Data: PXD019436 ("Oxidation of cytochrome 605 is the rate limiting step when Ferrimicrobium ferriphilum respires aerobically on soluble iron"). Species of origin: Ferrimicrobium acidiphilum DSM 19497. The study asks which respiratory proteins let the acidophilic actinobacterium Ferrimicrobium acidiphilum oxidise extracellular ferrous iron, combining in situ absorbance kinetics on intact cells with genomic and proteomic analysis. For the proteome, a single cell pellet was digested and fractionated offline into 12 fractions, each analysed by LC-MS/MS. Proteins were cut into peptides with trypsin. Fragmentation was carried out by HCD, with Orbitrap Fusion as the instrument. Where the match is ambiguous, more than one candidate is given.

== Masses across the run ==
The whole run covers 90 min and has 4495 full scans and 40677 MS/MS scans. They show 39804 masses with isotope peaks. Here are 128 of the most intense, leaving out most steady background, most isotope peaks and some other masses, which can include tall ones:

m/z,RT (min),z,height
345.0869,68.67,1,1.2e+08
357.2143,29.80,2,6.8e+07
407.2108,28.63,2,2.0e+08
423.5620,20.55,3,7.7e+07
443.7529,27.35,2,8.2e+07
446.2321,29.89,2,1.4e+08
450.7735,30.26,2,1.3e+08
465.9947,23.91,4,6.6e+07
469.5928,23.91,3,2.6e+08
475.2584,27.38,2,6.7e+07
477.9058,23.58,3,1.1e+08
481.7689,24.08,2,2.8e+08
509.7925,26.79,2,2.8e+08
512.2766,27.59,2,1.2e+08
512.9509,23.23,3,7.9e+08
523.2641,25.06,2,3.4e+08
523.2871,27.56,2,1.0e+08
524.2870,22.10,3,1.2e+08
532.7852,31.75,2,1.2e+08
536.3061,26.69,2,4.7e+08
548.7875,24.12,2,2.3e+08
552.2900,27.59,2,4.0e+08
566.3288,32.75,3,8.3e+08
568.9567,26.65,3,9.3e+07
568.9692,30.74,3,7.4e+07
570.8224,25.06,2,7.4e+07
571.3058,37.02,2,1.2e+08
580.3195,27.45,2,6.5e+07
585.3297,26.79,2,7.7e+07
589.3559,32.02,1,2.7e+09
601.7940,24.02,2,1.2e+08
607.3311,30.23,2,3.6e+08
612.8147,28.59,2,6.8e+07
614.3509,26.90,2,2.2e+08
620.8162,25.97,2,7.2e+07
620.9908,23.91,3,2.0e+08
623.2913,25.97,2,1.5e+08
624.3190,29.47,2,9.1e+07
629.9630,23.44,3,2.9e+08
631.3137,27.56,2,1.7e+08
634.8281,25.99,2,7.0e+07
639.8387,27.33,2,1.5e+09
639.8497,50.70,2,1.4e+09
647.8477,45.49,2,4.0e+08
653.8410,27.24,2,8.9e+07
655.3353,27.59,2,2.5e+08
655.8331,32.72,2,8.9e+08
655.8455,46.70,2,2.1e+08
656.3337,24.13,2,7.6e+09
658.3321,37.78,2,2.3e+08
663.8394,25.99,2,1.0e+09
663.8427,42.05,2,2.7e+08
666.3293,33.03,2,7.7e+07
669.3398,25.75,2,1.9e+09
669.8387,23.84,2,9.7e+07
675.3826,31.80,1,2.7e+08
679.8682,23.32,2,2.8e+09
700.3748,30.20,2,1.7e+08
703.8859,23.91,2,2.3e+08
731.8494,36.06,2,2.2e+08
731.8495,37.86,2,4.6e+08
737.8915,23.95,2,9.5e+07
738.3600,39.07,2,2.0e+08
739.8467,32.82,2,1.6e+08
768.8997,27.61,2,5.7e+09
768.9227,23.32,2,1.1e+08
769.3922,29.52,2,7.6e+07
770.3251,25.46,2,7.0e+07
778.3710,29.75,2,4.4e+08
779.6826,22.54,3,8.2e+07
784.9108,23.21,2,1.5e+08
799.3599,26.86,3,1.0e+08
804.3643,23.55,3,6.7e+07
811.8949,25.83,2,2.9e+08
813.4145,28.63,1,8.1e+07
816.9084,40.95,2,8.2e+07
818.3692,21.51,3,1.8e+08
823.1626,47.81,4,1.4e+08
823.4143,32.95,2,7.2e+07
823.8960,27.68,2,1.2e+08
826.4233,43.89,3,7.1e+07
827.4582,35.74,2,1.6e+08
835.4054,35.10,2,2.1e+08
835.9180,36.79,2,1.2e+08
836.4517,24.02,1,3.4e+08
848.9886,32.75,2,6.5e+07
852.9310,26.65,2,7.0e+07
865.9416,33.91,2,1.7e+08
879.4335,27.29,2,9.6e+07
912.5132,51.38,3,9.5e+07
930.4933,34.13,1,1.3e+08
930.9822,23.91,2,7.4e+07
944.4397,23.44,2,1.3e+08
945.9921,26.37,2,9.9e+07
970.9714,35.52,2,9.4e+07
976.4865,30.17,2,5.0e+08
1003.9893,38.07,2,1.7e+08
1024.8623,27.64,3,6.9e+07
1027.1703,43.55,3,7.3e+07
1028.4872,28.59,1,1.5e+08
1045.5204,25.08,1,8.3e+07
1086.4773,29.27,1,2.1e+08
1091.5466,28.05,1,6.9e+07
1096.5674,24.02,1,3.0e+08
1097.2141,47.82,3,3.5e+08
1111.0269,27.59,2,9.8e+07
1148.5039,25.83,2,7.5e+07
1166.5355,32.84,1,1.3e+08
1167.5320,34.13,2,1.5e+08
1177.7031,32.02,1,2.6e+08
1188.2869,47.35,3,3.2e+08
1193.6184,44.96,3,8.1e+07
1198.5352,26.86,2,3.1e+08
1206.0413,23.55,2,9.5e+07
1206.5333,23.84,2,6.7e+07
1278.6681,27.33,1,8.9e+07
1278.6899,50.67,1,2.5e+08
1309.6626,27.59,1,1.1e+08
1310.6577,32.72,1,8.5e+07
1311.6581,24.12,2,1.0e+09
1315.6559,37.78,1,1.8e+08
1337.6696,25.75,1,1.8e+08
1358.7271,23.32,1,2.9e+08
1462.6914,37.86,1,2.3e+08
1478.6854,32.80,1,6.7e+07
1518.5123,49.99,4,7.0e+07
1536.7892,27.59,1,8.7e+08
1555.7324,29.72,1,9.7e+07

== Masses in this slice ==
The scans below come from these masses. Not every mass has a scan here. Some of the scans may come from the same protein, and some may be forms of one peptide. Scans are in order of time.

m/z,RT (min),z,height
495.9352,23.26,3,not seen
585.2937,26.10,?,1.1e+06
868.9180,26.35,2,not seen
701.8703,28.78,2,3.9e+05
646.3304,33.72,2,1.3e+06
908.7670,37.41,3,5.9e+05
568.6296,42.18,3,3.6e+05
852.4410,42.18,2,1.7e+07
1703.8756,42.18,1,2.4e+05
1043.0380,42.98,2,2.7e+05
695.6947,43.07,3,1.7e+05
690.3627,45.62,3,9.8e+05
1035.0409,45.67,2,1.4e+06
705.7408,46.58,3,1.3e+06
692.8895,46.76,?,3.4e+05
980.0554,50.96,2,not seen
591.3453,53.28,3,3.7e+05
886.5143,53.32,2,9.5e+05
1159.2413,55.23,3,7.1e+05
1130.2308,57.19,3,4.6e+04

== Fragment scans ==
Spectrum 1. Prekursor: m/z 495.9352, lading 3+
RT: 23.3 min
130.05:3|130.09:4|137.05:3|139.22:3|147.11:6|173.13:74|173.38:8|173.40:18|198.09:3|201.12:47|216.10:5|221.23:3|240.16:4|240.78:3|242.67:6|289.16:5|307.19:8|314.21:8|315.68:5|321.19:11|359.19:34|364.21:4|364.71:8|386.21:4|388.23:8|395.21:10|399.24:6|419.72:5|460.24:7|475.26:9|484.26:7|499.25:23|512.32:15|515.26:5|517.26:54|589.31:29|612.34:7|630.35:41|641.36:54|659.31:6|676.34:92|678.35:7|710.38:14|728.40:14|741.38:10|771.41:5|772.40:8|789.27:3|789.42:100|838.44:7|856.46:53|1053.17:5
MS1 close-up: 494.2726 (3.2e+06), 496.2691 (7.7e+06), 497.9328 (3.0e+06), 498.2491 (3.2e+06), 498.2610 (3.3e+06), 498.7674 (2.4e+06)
Ranked matches:
1) LRELESQLGTPDK (99%)
From: NAD-specific glutamate dehydrogenase (gdhB, A0A0D8FYP6)
Fragment ions:
- 147.11: y1
- 359.19: y3
- 460.24: y4
- 517.26: y5
- 630.35: y6
- 315.68: y6++
- 399.24: b3
- 512.32: b4
- 641.36: b5
- 321.19: b5++
- 728.40: b6
- 364.71: b6++
- 856.46: b7
- 130.09: y1-NH3
- 499.25: y5-H2O
- 612.34: y6-H2O
- 741.38: y7-NH3
- 710.38: b6-H2O
- 838.44: b7-H2O
- 198.09: SQ-H2O internal
- 216.10: SQ internal

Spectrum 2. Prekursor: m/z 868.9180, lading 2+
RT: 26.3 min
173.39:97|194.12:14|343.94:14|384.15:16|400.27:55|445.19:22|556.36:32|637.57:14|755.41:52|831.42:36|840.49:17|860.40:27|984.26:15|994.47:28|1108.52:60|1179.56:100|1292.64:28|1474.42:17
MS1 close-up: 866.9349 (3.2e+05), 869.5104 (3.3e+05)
Ranked matches:
1) IDDTLANYC[Carbamidomethyl]DGVPKR (99%)
From: NAD-specific glutamate dehydrogenase (gdhB, A0A0D8FYP6)
Fragment ions:
- 400.27: y3
- 556.36: y5
- 831.42: y7
- 994.47: y8
- 1108.52: y9
- 1179.56: y10
- 1292.64: y11
- 445.19: b4
- 860.40: prec-NH3++

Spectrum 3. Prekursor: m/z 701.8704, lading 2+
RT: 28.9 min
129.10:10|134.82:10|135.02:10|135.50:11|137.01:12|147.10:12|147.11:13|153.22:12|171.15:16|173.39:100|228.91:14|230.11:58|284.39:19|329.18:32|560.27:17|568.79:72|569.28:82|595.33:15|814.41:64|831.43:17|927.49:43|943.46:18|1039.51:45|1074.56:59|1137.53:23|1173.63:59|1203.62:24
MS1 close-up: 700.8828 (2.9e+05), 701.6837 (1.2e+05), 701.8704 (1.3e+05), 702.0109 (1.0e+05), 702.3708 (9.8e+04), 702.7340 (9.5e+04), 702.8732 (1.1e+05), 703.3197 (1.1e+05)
Ranked matches:
1) TQVFLSQ[Deamidated]APTGPR (80%)
From: NAD-specific glutamate dehydrogenase (gdhB, A0A0D8FYP6), if the peptide is right
Fragment ions:
- 814.41: y8
- 927.49: y9
- 1173.63: y11
- 230.11: b2
- 329.18: b3

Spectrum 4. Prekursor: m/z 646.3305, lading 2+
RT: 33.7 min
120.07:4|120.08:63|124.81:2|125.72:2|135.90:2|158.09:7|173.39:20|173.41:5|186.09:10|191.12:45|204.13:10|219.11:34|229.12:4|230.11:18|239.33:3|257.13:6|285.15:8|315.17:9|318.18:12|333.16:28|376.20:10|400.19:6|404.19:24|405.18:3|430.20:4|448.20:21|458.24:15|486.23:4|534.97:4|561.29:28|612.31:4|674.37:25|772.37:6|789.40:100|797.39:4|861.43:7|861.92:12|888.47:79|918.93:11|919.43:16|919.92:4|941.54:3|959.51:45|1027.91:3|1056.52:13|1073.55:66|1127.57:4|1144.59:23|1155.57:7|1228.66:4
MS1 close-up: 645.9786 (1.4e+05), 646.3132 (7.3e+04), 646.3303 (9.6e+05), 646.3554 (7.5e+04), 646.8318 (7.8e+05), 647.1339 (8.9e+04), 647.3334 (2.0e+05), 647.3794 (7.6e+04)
Ranked matches:
1) FANAVDILDEGK (99%)
From: Hydroxyacylglutathione hydrolase (gloB1, A0A0D8FVL8)
Fragment ions:
- 204.13: y2
- 448.20: y4
- 561.29: y5
- 674.37: y6
- 789.40: y7
- 888.47: y8
- 959.51: y9
- 1073.55: y10
- 1144.59: y11
- 219.11: b2
- 333.16: b3
- 404.19: b4
- 315.17: y3-H2O
- 430.20: y4-H2O
- 772.37: y7-NH3
- 1056.52: y10-NH3
- 1127.57: y11-NH3
- 486.23: b5-NH3
- 191.12: a2
- 376.20: a4
- 158.09: AN-CO internal
- 186.09: AN internal
- 229.12: DI internal
- 257.13: ANA internal
- 285.15: NAV internal
- 400.19: NAVD internal
- 120.08: imm F

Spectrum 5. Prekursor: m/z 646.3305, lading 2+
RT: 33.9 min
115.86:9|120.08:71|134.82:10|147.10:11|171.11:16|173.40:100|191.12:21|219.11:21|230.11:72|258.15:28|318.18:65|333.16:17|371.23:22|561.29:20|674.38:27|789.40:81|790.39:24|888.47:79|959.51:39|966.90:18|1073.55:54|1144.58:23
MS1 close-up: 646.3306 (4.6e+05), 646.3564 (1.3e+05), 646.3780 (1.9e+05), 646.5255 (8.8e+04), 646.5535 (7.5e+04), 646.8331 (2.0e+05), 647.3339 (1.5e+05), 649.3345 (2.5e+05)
The same precursor as scan 4 and at about the same time. The peaks in common include scan 4's b3, y5, y6, y7, y8, y9, y10 and y11.
Ranked matches:
1) FANAVDILDEGK (99%)
From: Hydroxyacylglutathione hydrolase (gloB1, A0A0D8FVL8)
Fragment ions:
- 561.29: y5
- 674.38: y6
- 789.40: y7
- 888.47: y8
- 959.51: y9
- 1073.55: y10
- 1144.58: y11
- 219.11: b2
- 333.16: b3
- 191.12: a2
- 171.11: AV internal
- 120.08: imm F

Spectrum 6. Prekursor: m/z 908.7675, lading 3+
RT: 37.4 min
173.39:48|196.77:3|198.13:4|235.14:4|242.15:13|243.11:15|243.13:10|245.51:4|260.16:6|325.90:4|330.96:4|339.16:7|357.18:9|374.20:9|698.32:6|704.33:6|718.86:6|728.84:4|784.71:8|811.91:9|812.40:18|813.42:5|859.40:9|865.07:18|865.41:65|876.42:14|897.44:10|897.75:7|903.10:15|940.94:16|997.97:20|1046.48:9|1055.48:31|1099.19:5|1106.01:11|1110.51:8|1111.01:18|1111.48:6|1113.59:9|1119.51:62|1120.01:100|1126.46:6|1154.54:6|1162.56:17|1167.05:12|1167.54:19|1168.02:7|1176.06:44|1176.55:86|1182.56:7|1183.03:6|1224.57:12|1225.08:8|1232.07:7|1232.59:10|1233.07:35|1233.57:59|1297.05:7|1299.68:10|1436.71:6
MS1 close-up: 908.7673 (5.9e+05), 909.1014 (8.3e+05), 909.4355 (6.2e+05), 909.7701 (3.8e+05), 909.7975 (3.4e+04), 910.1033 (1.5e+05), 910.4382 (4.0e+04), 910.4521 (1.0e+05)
Ranked matches:
1) ERVEQSLASIWHGEEENDQLNQL (99%)
From: NAD-specific glutamate dehydrogenase (gdhB, A0A0D8FYP6)
Fragment ions:
- 260.16: y2
- 374.20: y3
- 1106.01: y19++
- 1113.59: b10
- 1299.68: b11
- 1436.71: b12
- 718.86: b12++
- 811.91: b14++
- 876.42: b15++
- 940.94: b16++
- 997.97: b17++
- 1055.48: b18++
- 1119.51: b19++
- 1176.06: b20++
- 1233.07: b21++
- 242.15: y2-H2O
- 243.13: y2-NH3
- 357.18: y3-NH3
- 1046.48: b18-H2O++
- 1110.51: b19-H2O++
- 1111.01: b19-NH3++
- 1167.05: b20-H2O++
- 1167.54: b20-NH3++
- 1224.57: b21-NH3++
- 903.10: prec-NH3+++
- 1120.01: b19++ 13C
- 1176.55: b20++ 13C
- 1233.57: b21++ 13C

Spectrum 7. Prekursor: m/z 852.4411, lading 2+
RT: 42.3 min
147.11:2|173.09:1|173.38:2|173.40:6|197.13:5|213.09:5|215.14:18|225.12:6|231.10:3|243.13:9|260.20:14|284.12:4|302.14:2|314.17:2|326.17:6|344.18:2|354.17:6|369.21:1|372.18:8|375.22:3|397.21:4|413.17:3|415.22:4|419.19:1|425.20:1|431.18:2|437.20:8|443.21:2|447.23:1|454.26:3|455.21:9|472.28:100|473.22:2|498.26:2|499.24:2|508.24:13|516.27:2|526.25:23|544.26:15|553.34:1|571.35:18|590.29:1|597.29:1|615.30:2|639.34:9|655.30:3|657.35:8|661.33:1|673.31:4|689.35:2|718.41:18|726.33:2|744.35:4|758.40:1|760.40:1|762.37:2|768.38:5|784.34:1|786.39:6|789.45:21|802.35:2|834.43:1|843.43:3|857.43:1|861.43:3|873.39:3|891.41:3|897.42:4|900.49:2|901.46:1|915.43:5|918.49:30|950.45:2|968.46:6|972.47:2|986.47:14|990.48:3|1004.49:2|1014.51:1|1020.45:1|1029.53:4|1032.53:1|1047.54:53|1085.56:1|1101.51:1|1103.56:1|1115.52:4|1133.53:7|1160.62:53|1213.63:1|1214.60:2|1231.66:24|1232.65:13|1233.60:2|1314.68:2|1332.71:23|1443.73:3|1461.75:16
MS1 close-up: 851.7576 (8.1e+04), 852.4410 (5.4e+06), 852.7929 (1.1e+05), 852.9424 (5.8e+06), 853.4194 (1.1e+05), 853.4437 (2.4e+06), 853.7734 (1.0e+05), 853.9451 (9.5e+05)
Ranked matches:
1) EIETALEEAFVPDLK (99%)
From: Hydroxyacylglutathione hydrolase (gloB1, A0A0D8FVL8)
Fragment ions:
- 147.11: y1
- 260.20: y2
- 375.22: y3
- 472.28: y4
- 571.35: y5
- 718.41: y6
- 789.45: y7
- 918.49: y8
- 1047.54: y9
- 1160.62: y10
- 1231.66: y11
- 1332.71: y12
- 1461.75: y13
- 243.13: b2
- 372.18: b3
- 473.22: b4
- 544.26: b5
- 657.35: b6
- 786.39: b7
- 915.43: b8
- 986.47: b9
- 1133.53: b10
- 454.26: y4-H2O
- 553.34: y5-H2O
- 900.49: y8-H2O
- 901.46: y8-NH3
- 1029.53: y9-H2O
- 1443.73: y13-H2O
- 225.12: b2-H2O
- 354.17: b3-H2O
- 455.21: b4-H2O
- 526.25: b5-H2O
- 639.34: b6-H2O
- 768.38: b7-H2O
- 897.42: b8-H2O
- 968.46: b9-H2O
- 1115.52: b10-H2O
- 1214.60: b11-H2O
- 215.14: a2
- 344.18: a3
- 516.27: a5
- 758.40: a7
- 843.43: prec-H2O++
- 173.09: TA internal
- 197.13: VP internal
- 213.09: PD internal
- 231.10: ET internal
- 284.12: ETA-H2O internal
- 302.14: ETA internal
- 314.17: ALE internal
- 326.17: PDL internal
- 415.22: IETA internal
- 443.21: ALEE internal
- 447.23: EAFV internal

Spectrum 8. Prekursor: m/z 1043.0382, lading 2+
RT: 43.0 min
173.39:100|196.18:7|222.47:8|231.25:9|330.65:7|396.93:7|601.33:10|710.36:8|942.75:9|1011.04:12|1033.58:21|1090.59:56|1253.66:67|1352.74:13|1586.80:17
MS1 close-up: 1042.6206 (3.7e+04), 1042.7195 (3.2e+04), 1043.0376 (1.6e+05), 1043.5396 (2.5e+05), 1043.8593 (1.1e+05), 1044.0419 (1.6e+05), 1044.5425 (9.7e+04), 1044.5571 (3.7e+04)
Ranked matches:
1) LINSASM[Oxidation]VYGPLLDSLYGR (90%)
From: Hydroxyacylglutathione hydrolase (gloB1, A0A0D8FVL8)
Fragment ions:
- 710.36: y6
- 1033.58: y9
- 1090.59: y10
- 1253.66: y11
- 1352.74: y12
- 1586.80: y14

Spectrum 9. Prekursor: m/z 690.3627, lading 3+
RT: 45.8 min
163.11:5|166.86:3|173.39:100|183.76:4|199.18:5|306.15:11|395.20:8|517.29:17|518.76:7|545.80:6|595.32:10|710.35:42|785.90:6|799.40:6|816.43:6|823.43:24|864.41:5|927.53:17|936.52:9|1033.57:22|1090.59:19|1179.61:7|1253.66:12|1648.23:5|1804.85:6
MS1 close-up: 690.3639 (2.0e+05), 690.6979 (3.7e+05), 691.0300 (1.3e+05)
Compared with scan 8, the neutral mass is about 16.00 Da lighter. The peaks in common include scan 8's y6, y9, y10 and y11.
Ranked matches:
1) LINSASMVYGPLLDSLYGR (99%)
From: Hydroxyacylglutathione hydrolase (gloB1, A0A0D8FVL8)
Fragment ions:
- 395.20: y3
- 595.32: y5
- 710.35: y6
- 823.43: y7
- 936.52: y8
- 1033.57: y9
- 517.29: y9++
- 1090.59: y10
- 545.80: y10++
- 1253.66: y11
- 785.90: y14++
- 816.43: b8
- 799.40: b8-NH3
- 199.18: a2

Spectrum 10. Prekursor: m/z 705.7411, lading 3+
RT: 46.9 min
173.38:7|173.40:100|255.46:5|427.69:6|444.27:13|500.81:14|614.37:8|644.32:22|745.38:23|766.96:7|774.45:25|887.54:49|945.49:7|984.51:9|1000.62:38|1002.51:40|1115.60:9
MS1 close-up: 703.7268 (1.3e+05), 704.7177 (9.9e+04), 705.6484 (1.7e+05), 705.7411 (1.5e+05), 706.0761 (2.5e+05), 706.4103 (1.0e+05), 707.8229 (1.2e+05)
Ranked matches:
1) RLVLEYILLGSLTPDGLDK (90%)
From: NAD-specific glutamate dehydrogenase (gdhB, A0A0D8FYP6)
Fragment ions:
- 644.32: y6
- 745.38: y7
- 945.49: y9
- 1002.51: y10
- 1115.60: y11
- 774.45: b6
- 887.54: b7
- 444.27: b7++
- 1000.62: b8
- 500.81: b8++
- 984.51: y10-H2O

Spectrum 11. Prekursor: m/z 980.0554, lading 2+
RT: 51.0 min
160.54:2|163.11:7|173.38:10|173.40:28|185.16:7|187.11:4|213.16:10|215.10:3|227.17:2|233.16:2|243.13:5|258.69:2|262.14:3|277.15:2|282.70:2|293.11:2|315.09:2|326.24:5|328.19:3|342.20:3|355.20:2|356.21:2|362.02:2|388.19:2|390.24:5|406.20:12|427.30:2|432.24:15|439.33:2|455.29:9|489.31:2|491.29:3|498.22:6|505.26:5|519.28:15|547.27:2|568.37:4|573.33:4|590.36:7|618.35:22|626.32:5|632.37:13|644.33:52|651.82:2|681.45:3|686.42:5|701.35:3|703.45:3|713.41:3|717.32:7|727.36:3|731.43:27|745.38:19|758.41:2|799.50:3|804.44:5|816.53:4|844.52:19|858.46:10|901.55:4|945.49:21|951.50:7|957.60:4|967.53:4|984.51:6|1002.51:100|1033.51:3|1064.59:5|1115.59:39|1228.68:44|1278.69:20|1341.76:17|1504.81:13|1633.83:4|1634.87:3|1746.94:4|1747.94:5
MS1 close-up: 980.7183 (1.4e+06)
Against scan 10, this peptide measures about 156.11 Da lighter. The peaks in common include that scan's y6, y7, y9, y10 and y11. Moved by the same mass: scan 10's b6 to 618.35 (b5 here), b7 to 731.43 (b6 here), b8 to 844.52 (b7 here).
Ranked matches:
1) LVLEYILLGSLTPDGLDK (99%)
From: NAD-specific glutamate dehydrogenase (gdhB, A0A0D8FYP6)
Fragment ions:
- 262.14: y2
- 432.24: y4
- 547.27: y5
- 644.33: y6
- 745.38: y7
- 858.46: y8
- 945.49: y9
- 1002.51: y10
- 1115.59: y11
- 1228.68: y12
- 1341.76: y13
- 1504.81: y14
- 1746.94: y16
- 213.16: b2
- 326.24: b3
- 455.29: b4
- 618.35: b5
- 731.43: b6
- 844.52: b7
- 957.60: b8
- 626.32: y6-H2O
- 727.36: y7-H2O
- 984.51: y10-H2O
- 185.16: a2
- 590.36: a5
- 227.17: IL internal
- 243.13: LE internal
- 277.15: YI internal
- 293.11: EY internal
- 342.20: VLE internal
- 388.19: LEY-H2O internal
- 390.24: YIL internal
- 406.20: LEY internal
- 498.22: PDGLD internal
- 505.26: VLEY internal
- 519.28: LEYI internal
- 1747.94: y16 13C

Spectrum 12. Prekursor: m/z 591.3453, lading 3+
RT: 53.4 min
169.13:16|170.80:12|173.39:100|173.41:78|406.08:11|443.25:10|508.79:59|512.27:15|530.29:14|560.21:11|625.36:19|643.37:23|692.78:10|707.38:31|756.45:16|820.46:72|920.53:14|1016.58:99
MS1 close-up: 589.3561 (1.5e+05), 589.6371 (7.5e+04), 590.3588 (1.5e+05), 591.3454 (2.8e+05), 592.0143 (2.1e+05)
Ranked matches:
1) LSLSQ[Deamidated]ILPVIENFGLK (85%)
From: NAD-specific glutamate dehydrogenase (gdhB, A0A0D8FYP6)
Fragment ions:
- 707.38: y6
- 820.46: y7
- 1016.58: y9
- 508.79: y9++
- 530.29: b5
- 643.37: b6
- 756.45: b7
- 512.27: b5-H2O
- 625.36: b6-H2O

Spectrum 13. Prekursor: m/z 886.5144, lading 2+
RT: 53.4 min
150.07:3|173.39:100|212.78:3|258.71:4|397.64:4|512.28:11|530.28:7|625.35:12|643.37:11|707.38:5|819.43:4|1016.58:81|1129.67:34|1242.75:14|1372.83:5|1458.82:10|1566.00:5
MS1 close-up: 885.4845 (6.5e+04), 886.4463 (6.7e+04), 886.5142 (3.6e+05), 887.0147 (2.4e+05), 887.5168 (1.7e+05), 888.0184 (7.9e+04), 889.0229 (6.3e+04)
Same neutral mass as scan 12, at another charge and at about the same time. Recurring here: that scan's b5, b6, y6 and y9.
Ranked matches:
1) LSLSQ[Deamidated]ILPVIENFGLK (85%)
From: NAD-specific glutamate dehydrogenase (gdhB, A0A0D8FYP6)
Fragment ions:
- 707.38: y6
- 1016.58: y9
- 1129.67: y10
- 1242.75: y11
- 1458.82: y13
- 530.28: b5
- 643.37: b6
- 512.28: b5-H2O
- 625.35: b6-H2O

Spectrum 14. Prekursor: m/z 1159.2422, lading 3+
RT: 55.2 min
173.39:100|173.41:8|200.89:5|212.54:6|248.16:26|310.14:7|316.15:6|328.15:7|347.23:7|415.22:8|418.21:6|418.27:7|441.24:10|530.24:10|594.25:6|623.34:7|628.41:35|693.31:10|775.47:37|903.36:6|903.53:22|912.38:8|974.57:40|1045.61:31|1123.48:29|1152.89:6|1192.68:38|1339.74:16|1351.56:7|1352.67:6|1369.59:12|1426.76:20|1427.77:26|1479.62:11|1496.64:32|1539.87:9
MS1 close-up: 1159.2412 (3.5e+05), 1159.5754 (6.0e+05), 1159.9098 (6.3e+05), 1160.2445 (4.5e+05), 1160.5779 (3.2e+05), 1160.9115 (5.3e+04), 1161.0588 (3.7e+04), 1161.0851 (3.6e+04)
Ranked matches:
1) SDLVDYGC[Carbamidomethyl]NVSSAQPTELLSFFAAQFPIAVTK (99%)
From: NAD-specific glutamate dehydrogenase (gdhB, A0A0D8FYP6)
Fragment ions:
- 248.16: y2
- 347.23: y3
- 418.27: y4
- 628.41: y6
- 775.47: y7
- 903.53: y8
- 974.57: y9
- 1045.61: y10
- 1192.68: y11
- 1339.74: y12
- 1539.87: y14
- 316.15: b3
- 415.22: b4
- 530.24: b5
- 693.31: b6
- 1123.48: b10
- 1496.64: b14
- 1351.56: b13-NH3
- 1479.62: b14-NH3
- 310.14: PTE-H2O internal
- 328.15: PTE internal
- 418.21: FAAQ internal
- 441.24: PTEL internal

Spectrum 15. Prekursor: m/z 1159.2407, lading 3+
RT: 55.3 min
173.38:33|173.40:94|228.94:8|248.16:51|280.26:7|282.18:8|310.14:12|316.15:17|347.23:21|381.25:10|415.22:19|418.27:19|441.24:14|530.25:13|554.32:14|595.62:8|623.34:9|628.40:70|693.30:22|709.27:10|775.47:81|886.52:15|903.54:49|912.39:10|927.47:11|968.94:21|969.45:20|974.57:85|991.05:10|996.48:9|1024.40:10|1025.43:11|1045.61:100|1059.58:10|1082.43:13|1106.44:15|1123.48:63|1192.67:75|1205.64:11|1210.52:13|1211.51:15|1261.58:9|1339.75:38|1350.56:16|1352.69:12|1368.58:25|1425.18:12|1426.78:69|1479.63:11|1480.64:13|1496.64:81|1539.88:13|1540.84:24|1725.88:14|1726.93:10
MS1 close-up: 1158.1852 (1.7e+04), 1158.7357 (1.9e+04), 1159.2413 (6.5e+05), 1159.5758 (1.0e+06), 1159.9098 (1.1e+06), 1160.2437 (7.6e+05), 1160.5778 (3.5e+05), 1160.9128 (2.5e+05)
Same precursor as scan 14 and at about the same time. Shared peaks include that scan's y6, y7, y8, y9, y10, y11, y12 and y14.
Ranked matches:
1) SDLVDYGC[Carbamidomethyl]NVSSAQPTELLSFFAAQFPIAVTK (99%)
From: NAD-specific glutamate dehydrogenase (gdhB, A0A0D8FYP6)
Fragment ions:
- 248.16: y2
- 347.23: y3
- 418.27: y4
- 628.40: y6
- 775.47: y7
- 903.54: y8
- 974.57: y9
- 1045.61: y10
- 1192.67: y11
- 1339.75: y12
- 1426.78: y13
- 1539.88: y14
- 316.15: b3
- 415.22: b4
- 530.25: b5
- 693.30: b6
- 1024.40: b9
- 1123.48: b10
- 1210.52: b11
- 1368.58: b13
- 1496.64: b14
- 1106.44: b10-NH3
- 1350.56: b13-H2O
- 381.25: PIAV internal
- 441.24: PTEL internal
- 554.32: PTELL internal

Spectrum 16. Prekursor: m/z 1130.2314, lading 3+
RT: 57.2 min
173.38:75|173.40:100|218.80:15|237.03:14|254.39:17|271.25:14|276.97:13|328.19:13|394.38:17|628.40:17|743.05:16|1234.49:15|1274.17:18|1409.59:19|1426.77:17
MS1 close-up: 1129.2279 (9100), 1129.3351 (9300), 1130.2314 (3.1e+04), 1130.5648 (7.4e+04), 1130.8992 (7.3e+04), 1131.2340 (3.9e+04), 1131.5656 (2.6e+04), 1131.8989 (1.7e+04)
Relative to scan 15, this peptide measures about 87.03 Da lighter. Recurring here: that scan's y6 and y13. Moved by the same mass: that scan's b4 to 328.19 (b3 here), b14 to 1409.59 (b13 here).
Ranked matches:
1) DLVDYGC[Carbamidomethyl]NVSSAQPTELLSFFAAQFPIAVTK (60%)
From: NAD-specific glutamate dehydrogenase (gdhB, A0A0D8FYP6), if the peptide is right
Fragment ions:
- 628.40: y6
- 1426.77: y13
- 328.19: b3
- 1409.59: b13

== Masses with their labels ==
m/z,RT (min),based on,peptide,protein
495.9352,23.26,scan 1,LRELESQLGTPDK,gdhB
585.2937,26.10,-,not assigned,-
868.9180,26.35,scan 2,IDDTLANYC[Carbamidomethyl]DGVPKR,gdhB
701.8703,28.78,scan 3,TQVFLSQ[Deamidated]APTGPR (uncertain),"gdhB, if the peptide is right"
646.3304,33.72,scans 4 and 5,FANAVDILDEGK,gloB1
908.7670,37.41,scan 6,ERVEQSLASIWHGEEENDQLNQL,gdhB
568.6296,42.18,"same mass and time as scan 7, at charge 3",EIETALEEAFVPDLK,gloB1
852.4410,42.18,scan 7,EIETALEEAFVPDLK,gloB1
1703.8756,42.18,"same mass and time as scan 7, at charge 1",EIETALEEAFVPDLK,gloB1
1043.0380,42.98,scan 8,LINSASM[Oxidation]VYGPLLDSLYGR,gloB1
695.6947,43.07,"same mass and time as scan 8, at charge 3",LINSASM[Oxidation]VYGPLLDSLYGR,gloB1
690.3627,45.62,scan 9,LINSASMVYGPLLDSLYGR,gloB1
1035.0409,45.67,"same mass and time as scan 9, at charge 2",LINSASMVYGPLLDSLYGR,gloB1
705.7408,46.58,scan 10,RLVLEYILLGSLTPDGLDK,gdhB
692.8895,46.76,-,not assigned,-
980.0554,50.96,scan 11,LVLEYILLGSLTPDGLDK,gdhB
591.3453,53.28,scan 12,LSLSQ[Deamidated]ILPVIENFGLK,gdhB
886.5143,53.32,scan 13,LSLSQ[Deamidated]ILPVIENFGLK,gdhB
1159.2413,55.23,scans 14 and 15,SDLVDYGC[Carbamidomethyl]NVSSAQPTELLSFFAAQFPIAVTK,gdhB
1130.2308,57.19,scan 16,DLVDYGC[Carbamidomethyl]NVSSAQPTELLSFFAAQFPIAVTK (uncertain),"gdhB, if the peptide is right"

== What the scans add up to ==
- Scans 1, 2, 6, 10, 11, 12, 13, 14 and 15: 7 peptides of NAD-specific glutamate dehydrogenase (gdhB, A0A0D8FYP6). These scans cover residues 21-33, 153-184, 420-434, 443-461, 557-572 and 613-635 of its 1555 residues. Scans 3 and 16 may belong here too.
- Scans 4, 5, 7, 8 and 9: 3 peptides of Hydroxyacylglutathione hydrolase (gloB1, A0A0D8FVL8). These scans cover residues 105-123, 225-236 and 255-269 of its 311 residues.